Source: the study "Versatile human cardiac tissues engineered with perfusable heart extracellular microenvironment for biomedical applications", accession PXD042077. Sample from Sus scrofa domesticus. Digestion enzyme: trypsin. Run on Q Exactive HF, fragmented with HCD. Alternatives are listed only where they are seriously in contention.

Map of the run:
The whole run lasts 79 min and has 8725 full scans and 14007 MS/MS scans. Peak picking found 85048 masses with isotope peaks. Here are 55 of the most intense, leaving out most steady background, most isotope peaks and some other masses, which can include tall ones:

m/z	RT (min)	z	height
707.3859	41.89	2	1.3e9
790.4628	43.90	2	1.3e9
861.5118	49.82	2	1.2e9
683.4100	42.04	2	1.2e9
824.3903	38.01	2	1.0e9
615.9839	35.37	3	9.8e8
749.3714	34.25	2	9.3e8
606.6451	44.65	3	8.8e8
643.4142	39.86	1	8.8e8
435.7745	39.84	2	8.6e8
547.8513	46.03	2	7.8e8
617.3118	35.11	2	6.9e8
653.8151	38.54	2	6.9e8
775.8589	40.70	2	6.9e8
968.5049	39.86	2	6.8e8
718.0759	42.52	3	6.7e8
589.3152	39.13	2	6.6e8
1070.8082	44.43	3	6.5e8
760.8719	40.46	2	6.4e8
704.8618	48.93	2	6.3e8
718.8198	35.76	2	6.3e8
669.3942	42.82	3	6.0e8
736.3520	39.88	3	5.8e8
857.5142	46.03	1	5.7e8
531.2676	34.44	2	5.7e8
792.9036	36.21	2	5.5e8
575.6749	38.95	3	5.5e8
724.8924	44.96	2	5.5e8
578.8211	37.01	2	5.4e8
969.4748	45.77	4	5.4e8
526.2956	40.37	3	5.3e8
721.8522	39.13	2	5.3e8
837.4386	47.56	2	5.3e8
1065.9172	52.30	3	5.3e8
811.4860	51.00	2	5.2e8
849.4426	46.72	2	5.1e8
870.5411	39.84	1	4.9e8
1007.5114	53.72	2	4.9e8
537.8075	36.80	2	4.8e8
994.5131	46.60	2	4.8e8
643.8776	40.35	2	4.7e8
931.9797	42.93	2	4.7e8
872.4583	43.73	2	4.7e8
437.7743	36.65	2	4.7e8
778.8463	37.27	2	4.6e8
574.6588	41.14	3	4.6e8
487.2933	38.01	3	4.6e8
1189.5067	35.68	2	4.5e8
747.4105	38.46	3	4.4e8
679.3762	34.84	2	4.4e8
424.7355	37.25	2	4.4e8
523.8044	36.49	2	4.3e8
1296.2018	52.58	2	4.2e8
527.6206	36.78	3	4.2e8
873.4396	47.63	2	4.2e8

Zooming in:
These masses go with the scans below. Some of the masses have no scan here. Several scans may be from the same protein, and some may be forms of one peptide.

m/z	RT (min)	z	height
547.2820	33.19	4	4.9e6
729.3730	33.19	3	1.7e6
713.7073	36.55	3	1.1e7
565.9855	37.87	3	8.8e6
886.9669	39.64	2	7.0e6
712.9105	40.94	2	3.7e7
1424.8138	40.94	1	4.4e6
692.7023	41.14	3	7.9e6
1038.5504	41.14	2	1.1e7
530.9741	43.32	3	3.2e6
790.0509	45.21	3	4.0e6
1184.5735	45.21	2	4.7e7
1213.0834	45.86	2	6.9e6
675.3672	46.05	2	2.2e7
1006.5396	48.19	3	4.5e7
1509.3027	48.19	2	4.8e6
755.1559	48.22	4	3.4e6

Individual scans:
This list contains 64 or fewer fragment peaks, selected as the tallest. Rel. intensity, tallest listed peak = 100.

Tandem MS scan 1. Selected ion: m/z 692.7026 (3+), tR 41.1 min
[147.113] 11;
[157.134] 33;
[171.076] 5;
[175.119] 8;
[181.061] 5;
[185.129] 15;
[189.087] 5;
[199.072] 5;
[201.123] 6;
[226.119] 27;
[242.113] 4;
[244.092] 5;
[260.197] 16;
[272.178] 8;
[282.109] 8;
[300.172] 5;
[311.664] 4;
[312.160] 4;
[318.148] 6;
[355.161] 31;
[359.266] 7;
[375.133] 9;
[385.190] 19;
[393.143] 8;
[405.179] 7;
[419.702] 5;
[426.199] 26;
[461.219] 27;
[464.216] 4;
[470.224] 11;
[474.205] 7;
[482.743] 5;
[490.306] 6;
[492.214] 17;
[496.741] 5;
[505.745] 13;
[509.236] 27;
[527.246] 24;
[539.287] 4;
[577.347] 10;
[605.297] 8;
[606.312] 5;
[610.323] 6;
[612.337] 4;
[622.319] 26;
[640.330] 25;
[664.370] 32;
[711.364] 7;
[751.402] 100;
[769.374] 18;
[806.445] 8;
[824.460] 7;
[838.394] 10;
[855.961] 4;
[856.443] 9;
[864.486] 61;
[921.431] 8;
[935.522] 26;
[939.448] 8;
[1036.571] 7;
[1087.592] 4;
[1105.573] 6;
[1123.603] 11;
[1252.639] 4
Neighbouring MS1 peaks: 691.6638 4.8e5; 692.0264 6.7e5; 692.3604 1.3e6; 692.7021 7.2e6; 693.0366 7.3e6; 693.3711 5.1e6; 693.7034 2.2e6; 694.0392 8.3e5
Best hit: ALPQEATIESTAISSSMVIK
Reliability: very strong
Fragment matches:
  147.11 y1
  157.13 a2
  171.08 internal ST-H2O
  185.13 b2
  189.09 internal ST
  201.12 internal IS
  226.12 internal PQ
  260.20 y2
  318.15 internal SMV
  355.16 internal PQE
  359.27 y3
  393.14 internal SSSM
  405.18 internal SSMV
  426.20 internal PQEA
  490.31 y4
  527.25 internal PQEAT
  539.29 b5
  610.32 b6
  640.33 internal PQEATI
  664.37 y6
  711.36 b7
  751.40 y7
  806.45 b8-H2O
  864.49 y8
  935.52 y9
  1036.57 y10
  1123.60 y11
  1252.64 y12

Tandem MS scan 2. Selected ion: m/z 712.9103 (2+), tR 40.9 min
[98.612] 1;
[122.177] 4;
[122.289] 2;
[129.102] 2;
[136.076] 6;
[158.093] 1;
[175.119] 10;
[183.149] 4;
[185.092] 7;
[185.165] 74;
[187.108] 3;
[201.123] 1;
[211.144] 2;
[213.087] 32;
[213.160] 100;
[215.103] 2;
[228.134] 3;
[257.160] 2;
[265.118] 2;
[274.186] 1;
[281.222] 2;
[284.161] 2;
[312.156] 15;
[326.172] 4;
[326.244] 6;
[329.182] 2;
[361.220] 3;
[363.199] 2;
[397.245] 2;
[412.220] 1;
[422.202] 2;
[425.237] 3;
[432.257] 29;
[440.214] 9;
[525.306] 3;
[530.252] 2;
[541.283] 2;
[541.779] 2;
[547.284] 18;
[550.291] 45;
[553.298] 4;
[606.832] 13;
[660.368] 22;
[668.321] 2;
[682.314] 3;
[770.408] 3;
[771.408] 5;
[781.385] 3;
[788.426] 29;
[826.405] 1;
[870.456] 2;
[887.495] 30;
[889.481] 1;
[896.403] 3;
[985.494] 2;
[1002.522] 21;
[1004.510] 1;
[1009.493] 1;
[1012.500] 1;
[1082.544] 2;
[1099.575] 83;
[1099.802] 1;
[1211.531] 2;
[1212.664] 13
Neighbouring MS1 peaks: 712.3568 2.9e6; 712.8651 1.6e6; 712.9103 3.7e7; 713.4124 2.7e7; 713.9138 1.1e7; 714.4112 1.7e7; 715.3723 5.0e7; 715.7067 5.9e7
Best hit: IVLPDVQLDASVR
Reliability: very strong
Fragment matches:
  158.09 y1-NH3
  175.12 y1
  183.15 internal LP-CO
  185.09 internal PD-CO
  185.17 a2
  187.11 internal SV
  211.14 internal LP
  213.09 internal PD
  213.16 b2
  215.10 internal DV
  228.13 internal VQ
  257.16 y2-NH3
  274.19 y2
  312.16 internal PDV
  326.17 internal LPD
  326.24 b3
  361.22 y3
  425.24 internal VLPD
  432.26 y4
  440.21 internal PDVQ
  530.25 y5-NH3
  541.28 y10-H2O++
  541.78 y10-NH3++
  547.28 y5
  550.29 y10++
  553.30 internal PDVQL
  606.83 y11++
  660.37 y6
  668.32 internal PDVQLD
  788.43 y7
  887.50 y8
  985.49 y9-NH3
  1002.52 y9
  1082.54 y10-NH3
  1099.58 y10
  1212.66 y11
Another precursor seems to contribute: LVDSLDVGFDTSR (2+, m/z 712.36): y3 363.20, y6 682.31, y7 781.39, y9 1009.49

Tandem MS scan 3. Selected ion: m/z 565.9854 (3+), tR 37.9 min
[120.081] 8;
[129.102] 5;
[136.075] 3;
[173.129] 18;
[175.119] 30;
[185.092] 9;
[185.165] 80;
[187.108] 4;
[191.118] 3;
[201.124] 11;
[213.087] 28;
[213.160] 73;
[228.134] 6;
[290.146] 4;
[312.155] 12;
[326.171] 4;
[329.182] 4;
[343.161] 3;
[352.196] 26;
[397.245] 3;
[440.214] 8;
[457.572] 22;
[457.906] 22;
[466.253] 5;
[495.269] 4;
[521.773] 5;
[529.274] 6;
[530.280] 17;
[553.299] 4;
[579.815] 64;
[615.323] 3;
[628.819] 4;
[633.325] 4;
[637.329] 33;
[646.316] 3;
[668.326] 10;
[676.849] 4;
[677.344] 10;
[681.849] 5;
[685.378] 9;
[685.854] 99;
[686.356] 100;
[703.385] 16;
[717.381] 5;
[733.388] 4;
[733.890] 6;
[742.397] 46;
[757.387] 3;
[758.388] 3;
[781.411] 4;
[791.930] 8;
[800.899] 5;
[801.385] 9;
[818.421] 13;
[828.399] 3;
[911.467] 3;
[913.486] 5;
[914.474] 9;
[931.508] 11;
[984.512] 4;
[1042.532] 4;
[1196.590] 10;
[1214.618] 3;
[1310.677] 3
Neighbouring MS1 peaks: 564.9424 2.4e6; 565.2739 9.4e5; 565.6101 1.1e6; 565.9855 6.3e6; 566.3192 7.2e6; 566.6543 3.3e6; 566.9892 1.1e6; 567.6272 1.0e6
Against scan 2, the neutral mass is about 271.13 Da heavier. Shared peaks include scan 2's b2 and y1. Shifted by that mass, divided by the ion's charge: scan 2's y4 to 703.39 (y6 here), y10++ to 685.85 (y12++ here), y11++ to 742.40 (y13++ here).
Best hit: IVLPDVQLDASVRDR
Reliability: very strong
Fragment matches:
  175.12 y1
  185.09 internal PD-CO
  185.17 a2
  187.11 internal SV
  213.09 internal PD
  213.16 b2
  228.13 internal VQ
  290.15 y2
  312.16 internal PDV
  326.17 internal LPD
  343.16 internal DVQ
  352.20 y6++
  440.21 internal PDVQ
  457.57 y12+++
  457.91 y12+++ isotope
  466.25 y8++
  495.27 y13+++
  521.77 y9-NH3++
  530.28 y9++
  553.30 internal PDVQL
  579.82 y10++
  615.32 y5-NH3
  628.82 y11-NH3++
  637.33 y11++
  668.33 internal PDVQLD
  676.85 y12-H2O++
  677.34 y12-NH3++
  685.38 y6-H2O
  685.85 y12++
  686.36 y6-NH3
  703.39 y6
  733.39 y13-H2O++
  733.89 y13-NH3++
  742.40 y13++
  791.93 y14++
  801.39 y7-NH3
  913.49 y8-H2O
  914.47 y8-NH3
  1042.53 y9-NH3

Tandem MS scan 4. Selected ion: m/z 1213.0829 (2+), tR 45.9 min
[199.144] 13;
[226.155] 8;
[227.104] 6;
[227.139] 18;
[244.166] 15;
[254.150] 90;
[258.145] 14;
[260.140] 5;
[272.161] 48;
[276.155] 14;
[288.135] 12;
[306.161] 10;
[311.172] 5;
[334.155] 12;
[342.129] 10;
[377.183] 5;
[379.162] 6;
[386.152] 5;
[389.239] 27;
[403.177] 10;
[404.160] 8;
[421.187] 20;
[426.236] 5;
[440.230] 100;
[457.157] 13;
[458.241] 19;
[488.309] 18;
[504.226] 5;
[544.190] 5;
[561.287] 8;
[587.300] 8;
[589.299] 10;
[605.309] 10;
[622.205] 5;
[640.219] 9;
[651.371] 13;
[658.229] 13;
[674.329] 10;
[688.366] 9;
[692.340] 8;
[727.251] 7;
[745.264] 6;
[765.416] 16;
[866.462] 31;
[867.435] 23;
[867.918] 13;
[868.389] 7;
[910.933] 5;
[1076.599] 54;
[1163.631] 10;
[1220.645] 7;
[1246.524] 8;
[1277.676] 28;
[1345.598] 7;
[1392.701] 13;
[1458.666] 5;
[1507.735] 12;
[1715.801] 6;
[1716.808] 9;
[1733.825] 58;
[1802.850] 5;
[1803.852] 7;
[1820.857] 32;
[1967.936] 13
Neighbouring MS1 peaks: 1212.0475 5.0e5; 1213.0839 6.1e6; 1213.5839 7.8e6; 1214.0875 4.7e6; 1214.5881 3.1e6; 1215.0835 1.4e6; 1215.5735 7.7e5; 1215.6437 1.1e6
Best hit: (cam)-LTWFSPEDDGGSPITNYVIEK
Reliability: moderate
Fragment matches:
  227.10 internal PE
  244.17 a2
  254.15 b2-H2O
  258.15 y2-H2O
  260.14 internal TW-CO
  272.16 b2
  276.16 y2
  288.14 internal TW
  306.16 internal WF-CO
  334.16 internal WF
  342.13 internal PED
  377.18 internal NYV
  379.16 internal TNY
  389.24 y3
  403.18 internal WFS-H2O
  421.19 internal WFS
  426.24 internal PITN
  440.23 b3-H2O
  457.16 internal PEDD
  458.24 b3
  488.31 y4
  587.30 b4-H2O
  589.30 internal PITNY
  605.31 b4
  651.37 y5
  674.33 b5-H2O
  688.37 internal PITNYV
  692.34 b5
  765.42 y6
  866.46 y7
  910.93 y17++
  1076.60 y9
  1163.63 y10
  1220.65 y11
  1277.68 y12
  1392.70 y13
  1507.74 y14
  1715.80 y16-H2O
  1716.81 y16-NH3
  1733.83 y16
  1802.85 y17-H2O
  1803.85 y17-H2O isotope
  1820.86 y17
  1967.94 y18

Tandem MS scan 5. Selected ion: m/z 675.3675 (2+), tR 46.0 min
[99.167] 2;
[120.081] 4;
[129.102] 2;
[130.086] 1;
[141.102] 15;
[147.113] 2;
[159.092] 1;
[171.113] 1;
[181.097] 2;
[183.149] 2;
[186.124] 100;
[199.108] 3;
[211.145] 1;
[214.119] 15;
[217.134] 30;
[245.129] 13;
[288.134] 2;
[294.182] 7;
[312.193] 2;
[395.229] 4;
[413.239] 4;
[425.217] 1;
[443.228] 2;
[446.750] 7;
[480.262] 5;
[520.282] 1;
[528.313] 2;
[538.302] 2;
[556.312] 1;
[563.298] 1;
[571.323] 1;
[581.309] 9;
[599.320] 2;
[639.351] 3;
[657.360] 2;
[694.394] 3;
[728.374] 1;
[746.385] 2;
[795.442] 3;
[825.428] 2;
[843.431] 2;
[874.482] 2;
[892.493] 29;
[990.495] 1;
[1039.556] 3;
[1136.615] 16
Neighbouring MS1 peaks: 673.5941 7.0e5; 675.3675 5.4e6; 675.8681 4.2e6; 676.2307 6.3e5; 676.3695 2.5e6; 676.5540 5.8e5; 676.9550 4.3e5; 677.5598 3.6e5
Best hit: (cam)-GVPFPTLTWFK
Reliability: moderate
Fragment matches:
  120.08 immonium F
  129.10 y1-H2O
  130.09 y1-NH3
  147.11 y1
  159.09 immonium W
  171.11 internal PT-CO
  181.10 internal PT-H2O
  186.12 a2
  199.11 internal PT
  214.12 b2
  217.13 internal PF-CO
  245.13 internal PF
  288.13 internal TW
  294.18 y2
  312.19 internal PTL
  413.24 internal PTLT
  443.23 internal PFPT
  446.75 y7++
  480.26 y3
  520.28 y8++
  556.31 internal PFPTL
  563.30 y4-H2O
  581.31 y4
  599.32 internal PTLTW
  657.36 internal PFPTLT
  694.39 y5
  746.39 internal PTLTWF
  795.44 y6
  874.48 y7-H2O
  892.49 y7
  1039.56 y8
  1136.62 y9

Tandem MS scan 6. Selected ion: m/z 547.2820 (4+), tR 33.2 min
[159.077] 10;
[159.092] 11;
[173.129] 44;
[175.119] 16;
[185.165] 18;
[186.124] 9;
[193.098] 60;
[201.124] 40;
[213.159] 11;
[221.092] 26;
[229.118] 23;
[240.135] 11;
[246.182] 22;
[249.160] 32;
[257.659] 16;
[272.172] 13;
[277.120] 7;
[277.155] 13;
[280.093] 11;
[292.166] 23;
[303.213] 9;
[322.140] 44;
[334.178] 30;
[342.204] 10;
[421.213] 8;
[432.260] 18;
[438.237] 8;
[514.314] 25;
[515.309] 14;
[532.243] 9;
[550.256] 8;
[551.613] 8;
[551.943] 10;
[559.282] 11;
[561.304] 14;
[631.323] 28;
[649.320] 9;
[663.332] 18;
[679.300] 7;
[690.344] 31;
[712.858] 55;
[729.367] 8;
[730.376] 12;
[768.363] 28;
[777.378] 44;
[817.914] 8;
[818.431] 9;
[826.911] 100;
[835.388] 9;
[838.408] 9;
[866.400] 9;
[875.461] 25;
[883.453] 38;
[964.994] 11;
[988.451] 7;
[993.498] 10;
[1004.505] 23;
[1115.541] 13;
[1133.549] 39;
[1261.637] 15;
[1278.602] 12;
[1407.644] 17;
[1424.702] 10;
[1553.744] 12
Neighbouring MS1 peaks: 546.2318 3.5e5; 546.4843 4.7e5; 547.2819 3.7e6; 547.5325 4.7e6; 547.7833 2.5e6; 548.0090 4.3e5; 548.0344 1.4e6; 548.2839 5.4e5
Best hit: VTGYIVEYKEEGKEEWVK
Reliability: very strong
Fragment matches:
  159.08 internal TG
  159.09 immonium W
  173.13 a2
  185.17 internal IV-CO
  186.12 internal GK
  193.10 internal GY-CO
  201.12 b2
  213.16 internal IV
  221.09 internal GY
  229.12 internal VE
  240.14 b3-H2O
  246.18 y2
  249.16 internal YI-CO
  277.16 internal YI
  292.17 internal YK
  322.14 internal TGY
  334.18 internal GYI
  342.20 internal IVE
  421.21 b4
  432.26 y3
  438.24 y7++
  551.61 y13+++
  551.94 y13+++ isotope
  561.30 y4
  631.32 y10++
  690.34 y5
  712.86 y11++
  729.37 prec+++
  768.36 y12-H2O++
  777.38 y12++
  817.91 y13-H2O++
  818.43 y6
  826.91 y13++
  875.46 y7
  883.45 y14++
  964.99 y15++
  993.50 y16++
  1004.51 y8
  1115.54 y9-H2O
  1133.55 y9
  1261.64 y10
  1424.70 y11
  1553.74 y12

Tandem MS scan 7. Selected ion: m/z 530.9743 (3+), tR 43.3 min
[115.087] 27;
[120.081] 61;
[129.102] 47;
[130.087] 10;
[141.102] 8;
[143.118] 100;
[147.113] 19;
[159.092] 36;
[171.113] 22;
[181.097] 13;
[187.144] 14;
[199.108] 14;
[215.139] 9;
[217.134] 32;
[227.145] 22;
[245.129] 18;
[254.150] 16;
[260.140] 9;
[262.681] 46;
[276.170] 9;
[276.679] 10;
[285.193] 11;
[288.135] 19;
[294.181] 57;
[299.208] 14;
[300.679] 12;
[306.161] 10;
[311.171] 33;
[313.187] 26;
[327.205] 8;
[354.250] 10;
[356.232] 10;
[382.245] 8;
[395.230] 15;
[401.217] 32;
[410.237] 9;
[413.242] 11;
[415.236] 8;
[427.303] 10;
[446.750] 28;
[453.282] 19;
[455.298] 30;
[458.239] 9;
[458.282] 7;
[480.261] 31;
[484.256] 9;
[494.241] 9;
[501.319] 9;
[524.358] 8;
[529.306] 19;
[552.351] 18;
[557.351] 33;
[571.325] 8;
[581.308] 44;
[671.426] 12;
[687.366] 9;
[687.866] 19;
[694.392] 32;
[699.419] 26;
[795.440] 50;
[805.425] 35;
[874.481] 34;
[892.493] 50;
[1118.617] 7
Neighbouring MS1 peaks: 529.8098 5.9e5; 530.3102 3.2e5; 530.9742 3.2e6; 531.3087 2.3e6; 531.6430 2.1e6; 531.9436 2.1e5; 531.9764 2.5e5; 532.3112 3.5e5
Best hit: (cam)-IKGVPFPTLTWFK
Reliability: moderate
Fragment matches:
  120.08 immonium F
  129.10 y1-H2O
  130.09 y1-NH3
  141.10 b2-H2O++
  143.12 a1
  147.11 y1
  159.09 immonium W
  171.11 b1
  181.10 internal PT-H2O
  187.14 internal TL-CO
  199.11 internal PT
  215.14 internal TL
  217.13 internal PF-CO
  245.13 internal PF
  254.15 internal GVP
  260.14 internal TW-CO
  276.17 y2-H2O
  276.68 b5++
  285.19 internal KGV
  288.14 internal TW
  294.18 y2
  299.21 b2
  356.23 b3
  382.25 internal KGVP
  401.22 internal LTW
  413.24 internal PTLT
  427.30 a4
  446.75 y7++
  455.30 b4
  480.26 y3
  524.36 a5
  552.35 b5
  581.31 y4
  671.43 a6
  694.39 y5
  699.42 b6
  795.44 y6
  874.48 y7-H2O
  892.49 y7

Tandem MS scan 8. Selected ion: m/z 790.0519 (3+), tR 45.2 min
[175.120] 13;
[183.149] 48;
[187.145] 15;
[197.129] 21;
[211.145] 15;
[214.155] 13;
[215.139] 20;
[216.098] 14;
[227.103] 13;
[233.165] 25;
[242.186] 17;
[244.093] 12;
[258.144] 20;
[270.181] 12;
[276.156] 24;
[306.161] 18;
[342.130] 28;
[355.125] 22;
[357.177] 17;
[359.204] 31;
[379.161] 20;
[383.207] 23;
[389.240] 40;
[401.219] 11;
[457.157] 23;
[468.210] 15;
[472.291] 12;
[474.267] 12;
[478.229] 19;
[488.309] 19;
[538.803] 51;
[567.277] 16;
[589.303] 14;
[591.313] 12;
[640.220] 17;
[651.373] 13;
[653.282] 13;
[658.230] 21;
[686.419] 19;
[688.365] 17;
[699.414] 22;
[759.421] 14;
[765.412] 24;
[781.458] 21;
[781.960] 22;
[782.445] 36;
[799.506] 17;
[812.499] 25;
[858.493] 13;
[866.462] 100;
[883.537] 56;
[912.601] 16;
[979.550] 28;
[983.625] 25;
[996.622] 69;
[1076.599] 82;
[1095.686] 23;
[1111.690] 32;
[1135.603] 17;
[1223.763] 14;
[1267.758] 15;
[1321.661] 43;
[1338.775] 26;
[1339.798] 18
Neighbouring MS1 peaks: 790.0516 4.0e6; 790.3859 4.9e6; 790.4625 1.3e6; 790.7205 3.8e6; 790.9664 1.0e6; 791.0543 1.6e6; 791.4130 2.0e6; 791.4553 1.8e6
Best hit: LTWFSPEDDGGSPITNYVIEK
Reliability: very strong
Fragment matches:
  187.15 a2
  197.13 b2-H2O
  215.14 b2
  258.14 y2-H2O
  276.16 y2
  342.13 internal PED
  379.16 internal TNY
  383.21 y6++
  389.24 y3
  401.22 b3
  457.16 internal PEDD
  478.23 internal TNYV
  488.31 y4
  538.80 y9++
  651.37 y5
  688.37 internal PITNYV
  765.41 y6
  866.46 y7
  979.55 y8
  1076.60 y9
Another precursor seems to contribute: QLDQVIAINLLPSR (2+, m/z 790.46): y1 175.12, b3 357.18, y3 359.20, y4 472.29, y6 699.41, y7 812.50, y8 883.54, y9 996.62, y10 1095.69, y12 1338.78

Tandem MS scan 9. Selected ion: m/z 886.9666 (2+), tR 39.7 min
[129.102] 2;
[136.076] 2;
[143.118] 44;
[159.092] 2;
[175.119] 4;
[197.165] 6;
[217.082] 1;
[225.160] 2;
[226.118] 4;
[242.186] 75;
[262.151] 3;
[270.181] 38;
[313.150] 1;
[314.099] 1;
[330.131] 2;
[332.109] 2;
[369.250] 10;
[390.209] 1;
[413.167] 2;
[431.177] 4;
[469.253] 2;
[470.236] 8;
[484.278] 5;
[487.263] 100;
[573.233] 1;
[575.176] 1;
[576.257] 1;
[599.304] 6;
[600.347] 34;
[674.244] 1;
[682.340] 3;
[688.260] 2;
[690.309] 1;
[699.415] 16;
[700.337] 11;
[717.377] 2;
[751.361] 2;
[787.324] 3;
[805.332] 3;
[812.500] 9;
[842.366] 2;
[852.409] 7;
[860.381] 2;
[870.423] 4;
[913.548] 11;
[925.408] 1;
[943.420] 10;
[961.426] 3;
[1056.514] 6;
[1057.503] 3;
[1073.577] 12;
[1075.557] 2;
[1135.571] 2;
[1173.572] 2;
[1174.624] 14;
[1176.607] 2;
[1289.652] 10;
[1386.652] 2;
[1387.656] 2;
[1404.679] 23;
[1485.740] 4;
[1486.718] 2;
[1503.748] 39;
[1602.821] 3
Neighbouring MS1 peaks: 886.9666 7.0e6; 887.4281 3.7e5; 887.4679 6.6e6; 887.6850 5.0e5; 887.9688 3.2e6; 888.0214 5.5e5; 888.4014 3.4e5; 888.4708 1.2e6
Best hit: (cam)-LVVDDTC(cam)TLVIPQSR
Reliability: moderate
Fragment matches:
  143.12 a1
  175.12 y1
  217.08 internal DT
  226.12 internal PQ
  242.19 a2
  262.15 y2
  270.18 b2
  313.15 internal PQS
  314.10 internal DDT-H2O
  330.13 internal VDD
  332.11 internal DDT
  369.25 b3
  390.21 y3
  431.18 internal VDDT
  469.25 y4-H2O
  470.24 y4-NH3
  484.28 b4
  487.26 y4
  599.30 b5
  600.35 y5
  682.34 b6-H2O
  699.42 y6
  812.50 y7
  842.37 b7-H2O
  860.38 b7
  913.55 y8
  943.42 b8-H2O
  961.43 b8
  1073.58 y9
  1173.57 b10
  1174.62 y10
  1289.65 y11
  1387.66 y12-NH3
  1404.68 y12
  1485.74 y13-H2O
  1486.72 y13-NH3
  1503.75 y13
  1602.82 y14

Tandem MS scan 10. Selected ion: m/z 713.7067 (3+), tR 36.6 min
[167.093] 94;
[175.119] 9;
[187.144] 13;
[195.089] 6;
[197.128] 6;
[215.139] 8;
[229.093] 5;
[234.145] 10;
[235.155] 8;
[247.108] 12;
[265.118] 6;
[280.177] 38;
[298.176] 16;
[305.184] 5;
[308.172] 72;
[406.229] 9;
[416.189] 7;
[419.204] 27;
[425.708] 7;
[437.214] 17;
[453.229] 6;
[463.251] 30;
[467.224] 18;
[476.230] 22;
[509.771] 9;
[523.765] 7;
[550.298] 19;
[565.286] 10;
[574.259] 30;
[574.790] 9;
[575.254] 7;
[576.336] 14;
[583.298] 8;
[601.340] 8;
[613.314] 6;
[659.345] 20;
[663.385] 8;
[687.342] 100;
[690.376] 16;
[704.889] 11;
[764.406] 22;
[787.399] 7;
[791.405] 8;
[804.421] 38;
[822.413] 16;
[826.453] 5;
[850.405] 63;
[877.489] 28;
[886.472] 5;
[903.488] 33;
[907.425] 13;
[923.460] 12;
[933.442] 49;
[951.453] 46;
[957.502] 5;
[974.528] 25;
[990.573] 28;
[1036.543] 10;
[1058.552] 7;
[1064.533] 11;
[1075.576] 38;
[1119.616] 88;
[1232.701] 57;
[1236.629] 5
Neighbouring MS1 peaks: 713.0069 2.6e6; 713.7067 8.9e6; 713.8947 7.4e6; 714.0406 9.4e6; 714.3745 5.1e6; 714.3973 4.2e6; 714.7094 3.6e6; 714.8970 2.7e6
Best hit: (cam)-RSDTGLYTITAVNNLGTASK
Reliability: weak
Fragment matches:
  187.14 internal TI-CO
  197.13 internal TI-H2O
  215.14 internal TI
  229.09 internal NN
  234.15 y2
  247.11 internal YT-H2O
  265.12 internal YT
  305.18 y3
  406.23 y4
  416.19 b3
  425.71 b7++
  463.25 y5
  467.22 b8-H2O++
  476.23 b8++
  523.77 b9-H2O++
  574.26 b5
  576.34 y6
  583.30 b10++
  659.35 b12-H2O++
  687.34 b6
  690.38 y7
  787.40 y8-NH3
  804.42 y8
  822.41 a7
  850.41 b7
  903.49 y9
  923.46 a8
  933.44 b8-H2O
  951.45 b8
  957.50 y10-NH3
  974.53 y10
  1036.54 a9
  1058.55 y11-NH3
  1064.53 b9
  1075.58 y11
  1236.63 b11

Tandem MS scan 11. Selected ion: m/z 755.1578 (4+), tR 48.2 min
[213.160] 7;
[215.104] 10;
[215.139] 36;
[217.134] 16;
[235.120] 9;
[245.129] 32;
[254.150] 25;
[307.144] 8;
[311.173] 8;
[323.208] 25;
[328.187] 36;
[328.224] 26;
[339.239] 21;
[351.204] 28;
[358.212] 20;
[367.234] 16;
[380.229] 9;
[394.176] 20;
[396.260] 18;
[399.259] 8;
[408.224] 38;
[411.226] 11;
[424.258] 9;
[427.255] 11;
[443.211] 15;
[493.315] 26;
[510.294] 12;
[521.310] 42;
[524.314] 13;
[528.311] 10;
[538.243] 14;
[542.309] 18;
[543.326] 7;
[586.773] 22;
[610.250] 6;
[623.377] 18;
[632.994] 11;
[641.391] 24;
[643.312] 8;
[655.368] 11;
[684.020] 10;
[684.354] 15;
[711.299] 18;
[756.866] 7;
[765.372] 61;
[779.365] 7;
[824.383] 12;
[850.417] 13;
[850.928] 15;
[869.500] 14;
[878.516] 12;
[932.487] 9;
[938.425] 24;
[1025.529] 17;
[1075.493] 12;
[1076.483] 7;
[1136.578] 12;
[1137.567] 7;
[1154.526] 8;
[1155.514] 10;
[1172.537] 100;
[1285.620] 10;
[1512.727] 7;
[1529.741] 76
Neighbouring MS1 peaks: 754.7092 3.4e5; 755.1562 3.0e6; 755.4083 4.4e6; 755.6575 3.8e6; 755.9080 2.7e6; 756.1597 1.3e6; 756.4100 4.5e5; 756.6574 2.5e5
Best hit: TIIVDVLDVPGPVGIPFLPHNLTTDSC(cam)K
Reliability: very strong
Fragment matches:
  213.16 internal IV
  215.10 internal VD
  215.14 b2
  217.13 internal PF-CO
  235.12 internal PH
  245.13 internal PF
  254.15 internal VPG
  307.14 y2
  311.17 internal GPVG
  328.19 internal IVD
  328.22 b3
  351.20 internal VPGP
  358.21 internal IPF
  367.23 internal PVGI
  394.18 y3
  408.22 internal PGPVG
  427.26 internal IVDV
  443.21 internal DVLD
  521.31 internal PGPVGI
  524.31 b5-H2O
  538.24 y9++
  586.77 y10++
  610.25 y5
  623.38 b6-H2O
  641.39 b6
  643.31 y11++
  684.02 y19+++
  684.35 y19+++ isotope
  711.30 y6
  756.87 y13-NH3++
  765.37 y13++
  824.38 y7
  869.50 b8
  938.43 y8
  1025.53 y19++
  1075.49 y9
  1154.53 y10-H2O
  1155.51 y10-NH3
  1172.54 y10
  1285.62 y11
  1512.73 y13-NH3
  1529.74 y13

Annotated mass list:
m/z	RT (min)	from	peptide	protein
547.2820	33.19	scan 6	VTGYIVEYKEEGKEEWVK	Titin (A0A8D0P1X1)
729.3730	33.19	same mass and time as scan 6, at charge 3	VTGYIVEYKEEGKEEWVK	Titin (A0A8D0P1X1)
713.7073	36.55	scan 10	(cam)-RSDTGLYTITAVNNLGTASK (uncertain)	Titin (A0A8D0P1X1), if the peptide is right
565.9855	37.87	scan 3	IVLPDVQLDASVRDR	Titin (A0A8D0P1X1)
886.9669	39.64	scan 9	(cam)-LVVDDTC(cam)TLVIPQSR (uncertain)	Titin (A0A8D0P1X1), if the peptide is right
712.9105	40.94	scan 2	IVLPDVQLDASVR	Titin (A0A8D0P1X1)
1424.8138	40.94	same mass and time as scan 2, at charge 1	IVLPDVQLDASVR	Titin (A0A8D0P1X1)
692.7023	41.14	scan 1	ALPQEATIESTAISSSMVIK	Titin (A0A8D0P1X1)
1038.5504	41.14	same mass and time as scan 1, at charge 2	ALPQEATIESTAISSSMVIK	Titin (A0A8D0P1X1)
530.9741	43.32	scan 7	(cam)-IKGVPFPTLTWFK (uncertain)	Titin (A0A8D0P1X1), if the peptide is right
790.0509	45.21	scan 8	LTWFSPEDDGGSPITNYVIEK	Titin (A0A8D0P1X1)
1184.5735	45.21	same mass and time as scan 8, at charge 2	LTWFSPEDDGGSPITNYVIEK	Titin (A0A8D0P1X1)
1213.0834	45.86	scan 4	(cam)-LTWFSPEDDGGSPITNYVIEK (uncertain)	Titin (A0A8D0P1X1), if the peptide is right
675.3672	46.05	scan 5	(cam)-GVPFPTLTWFK (uncertain)	Titin (A0A8D0P1X1), if the peptide is right
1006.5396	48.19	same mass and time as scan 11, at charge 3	TIIVDVLDVPGPVGIPFLPHNLTTDSC(cam)K	Titin (A0A8D0P1X1)
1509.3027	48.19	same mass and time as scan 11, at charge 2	TIIVDVLDVPGPVGIPFLPHNLTTDSC(cam)K	Titin (A0A8D0P1X1)
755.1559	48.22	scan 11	TIIVDVLDVPGPVGIPFLPHNLTTDSC(cam)K	Titin (A0A8D0P1X1)

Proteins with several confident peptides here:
- Scans 1, 2, 3, 6, 8 and 11: 6 peptides of Titin (A0A8D0P1X1). These scans cover residues 10060-10077, 10127-10141, 10172-10191 and 10215-10263 of its 27034 residues. Scans 4, 5, 7, 9 and 10 may belong here too.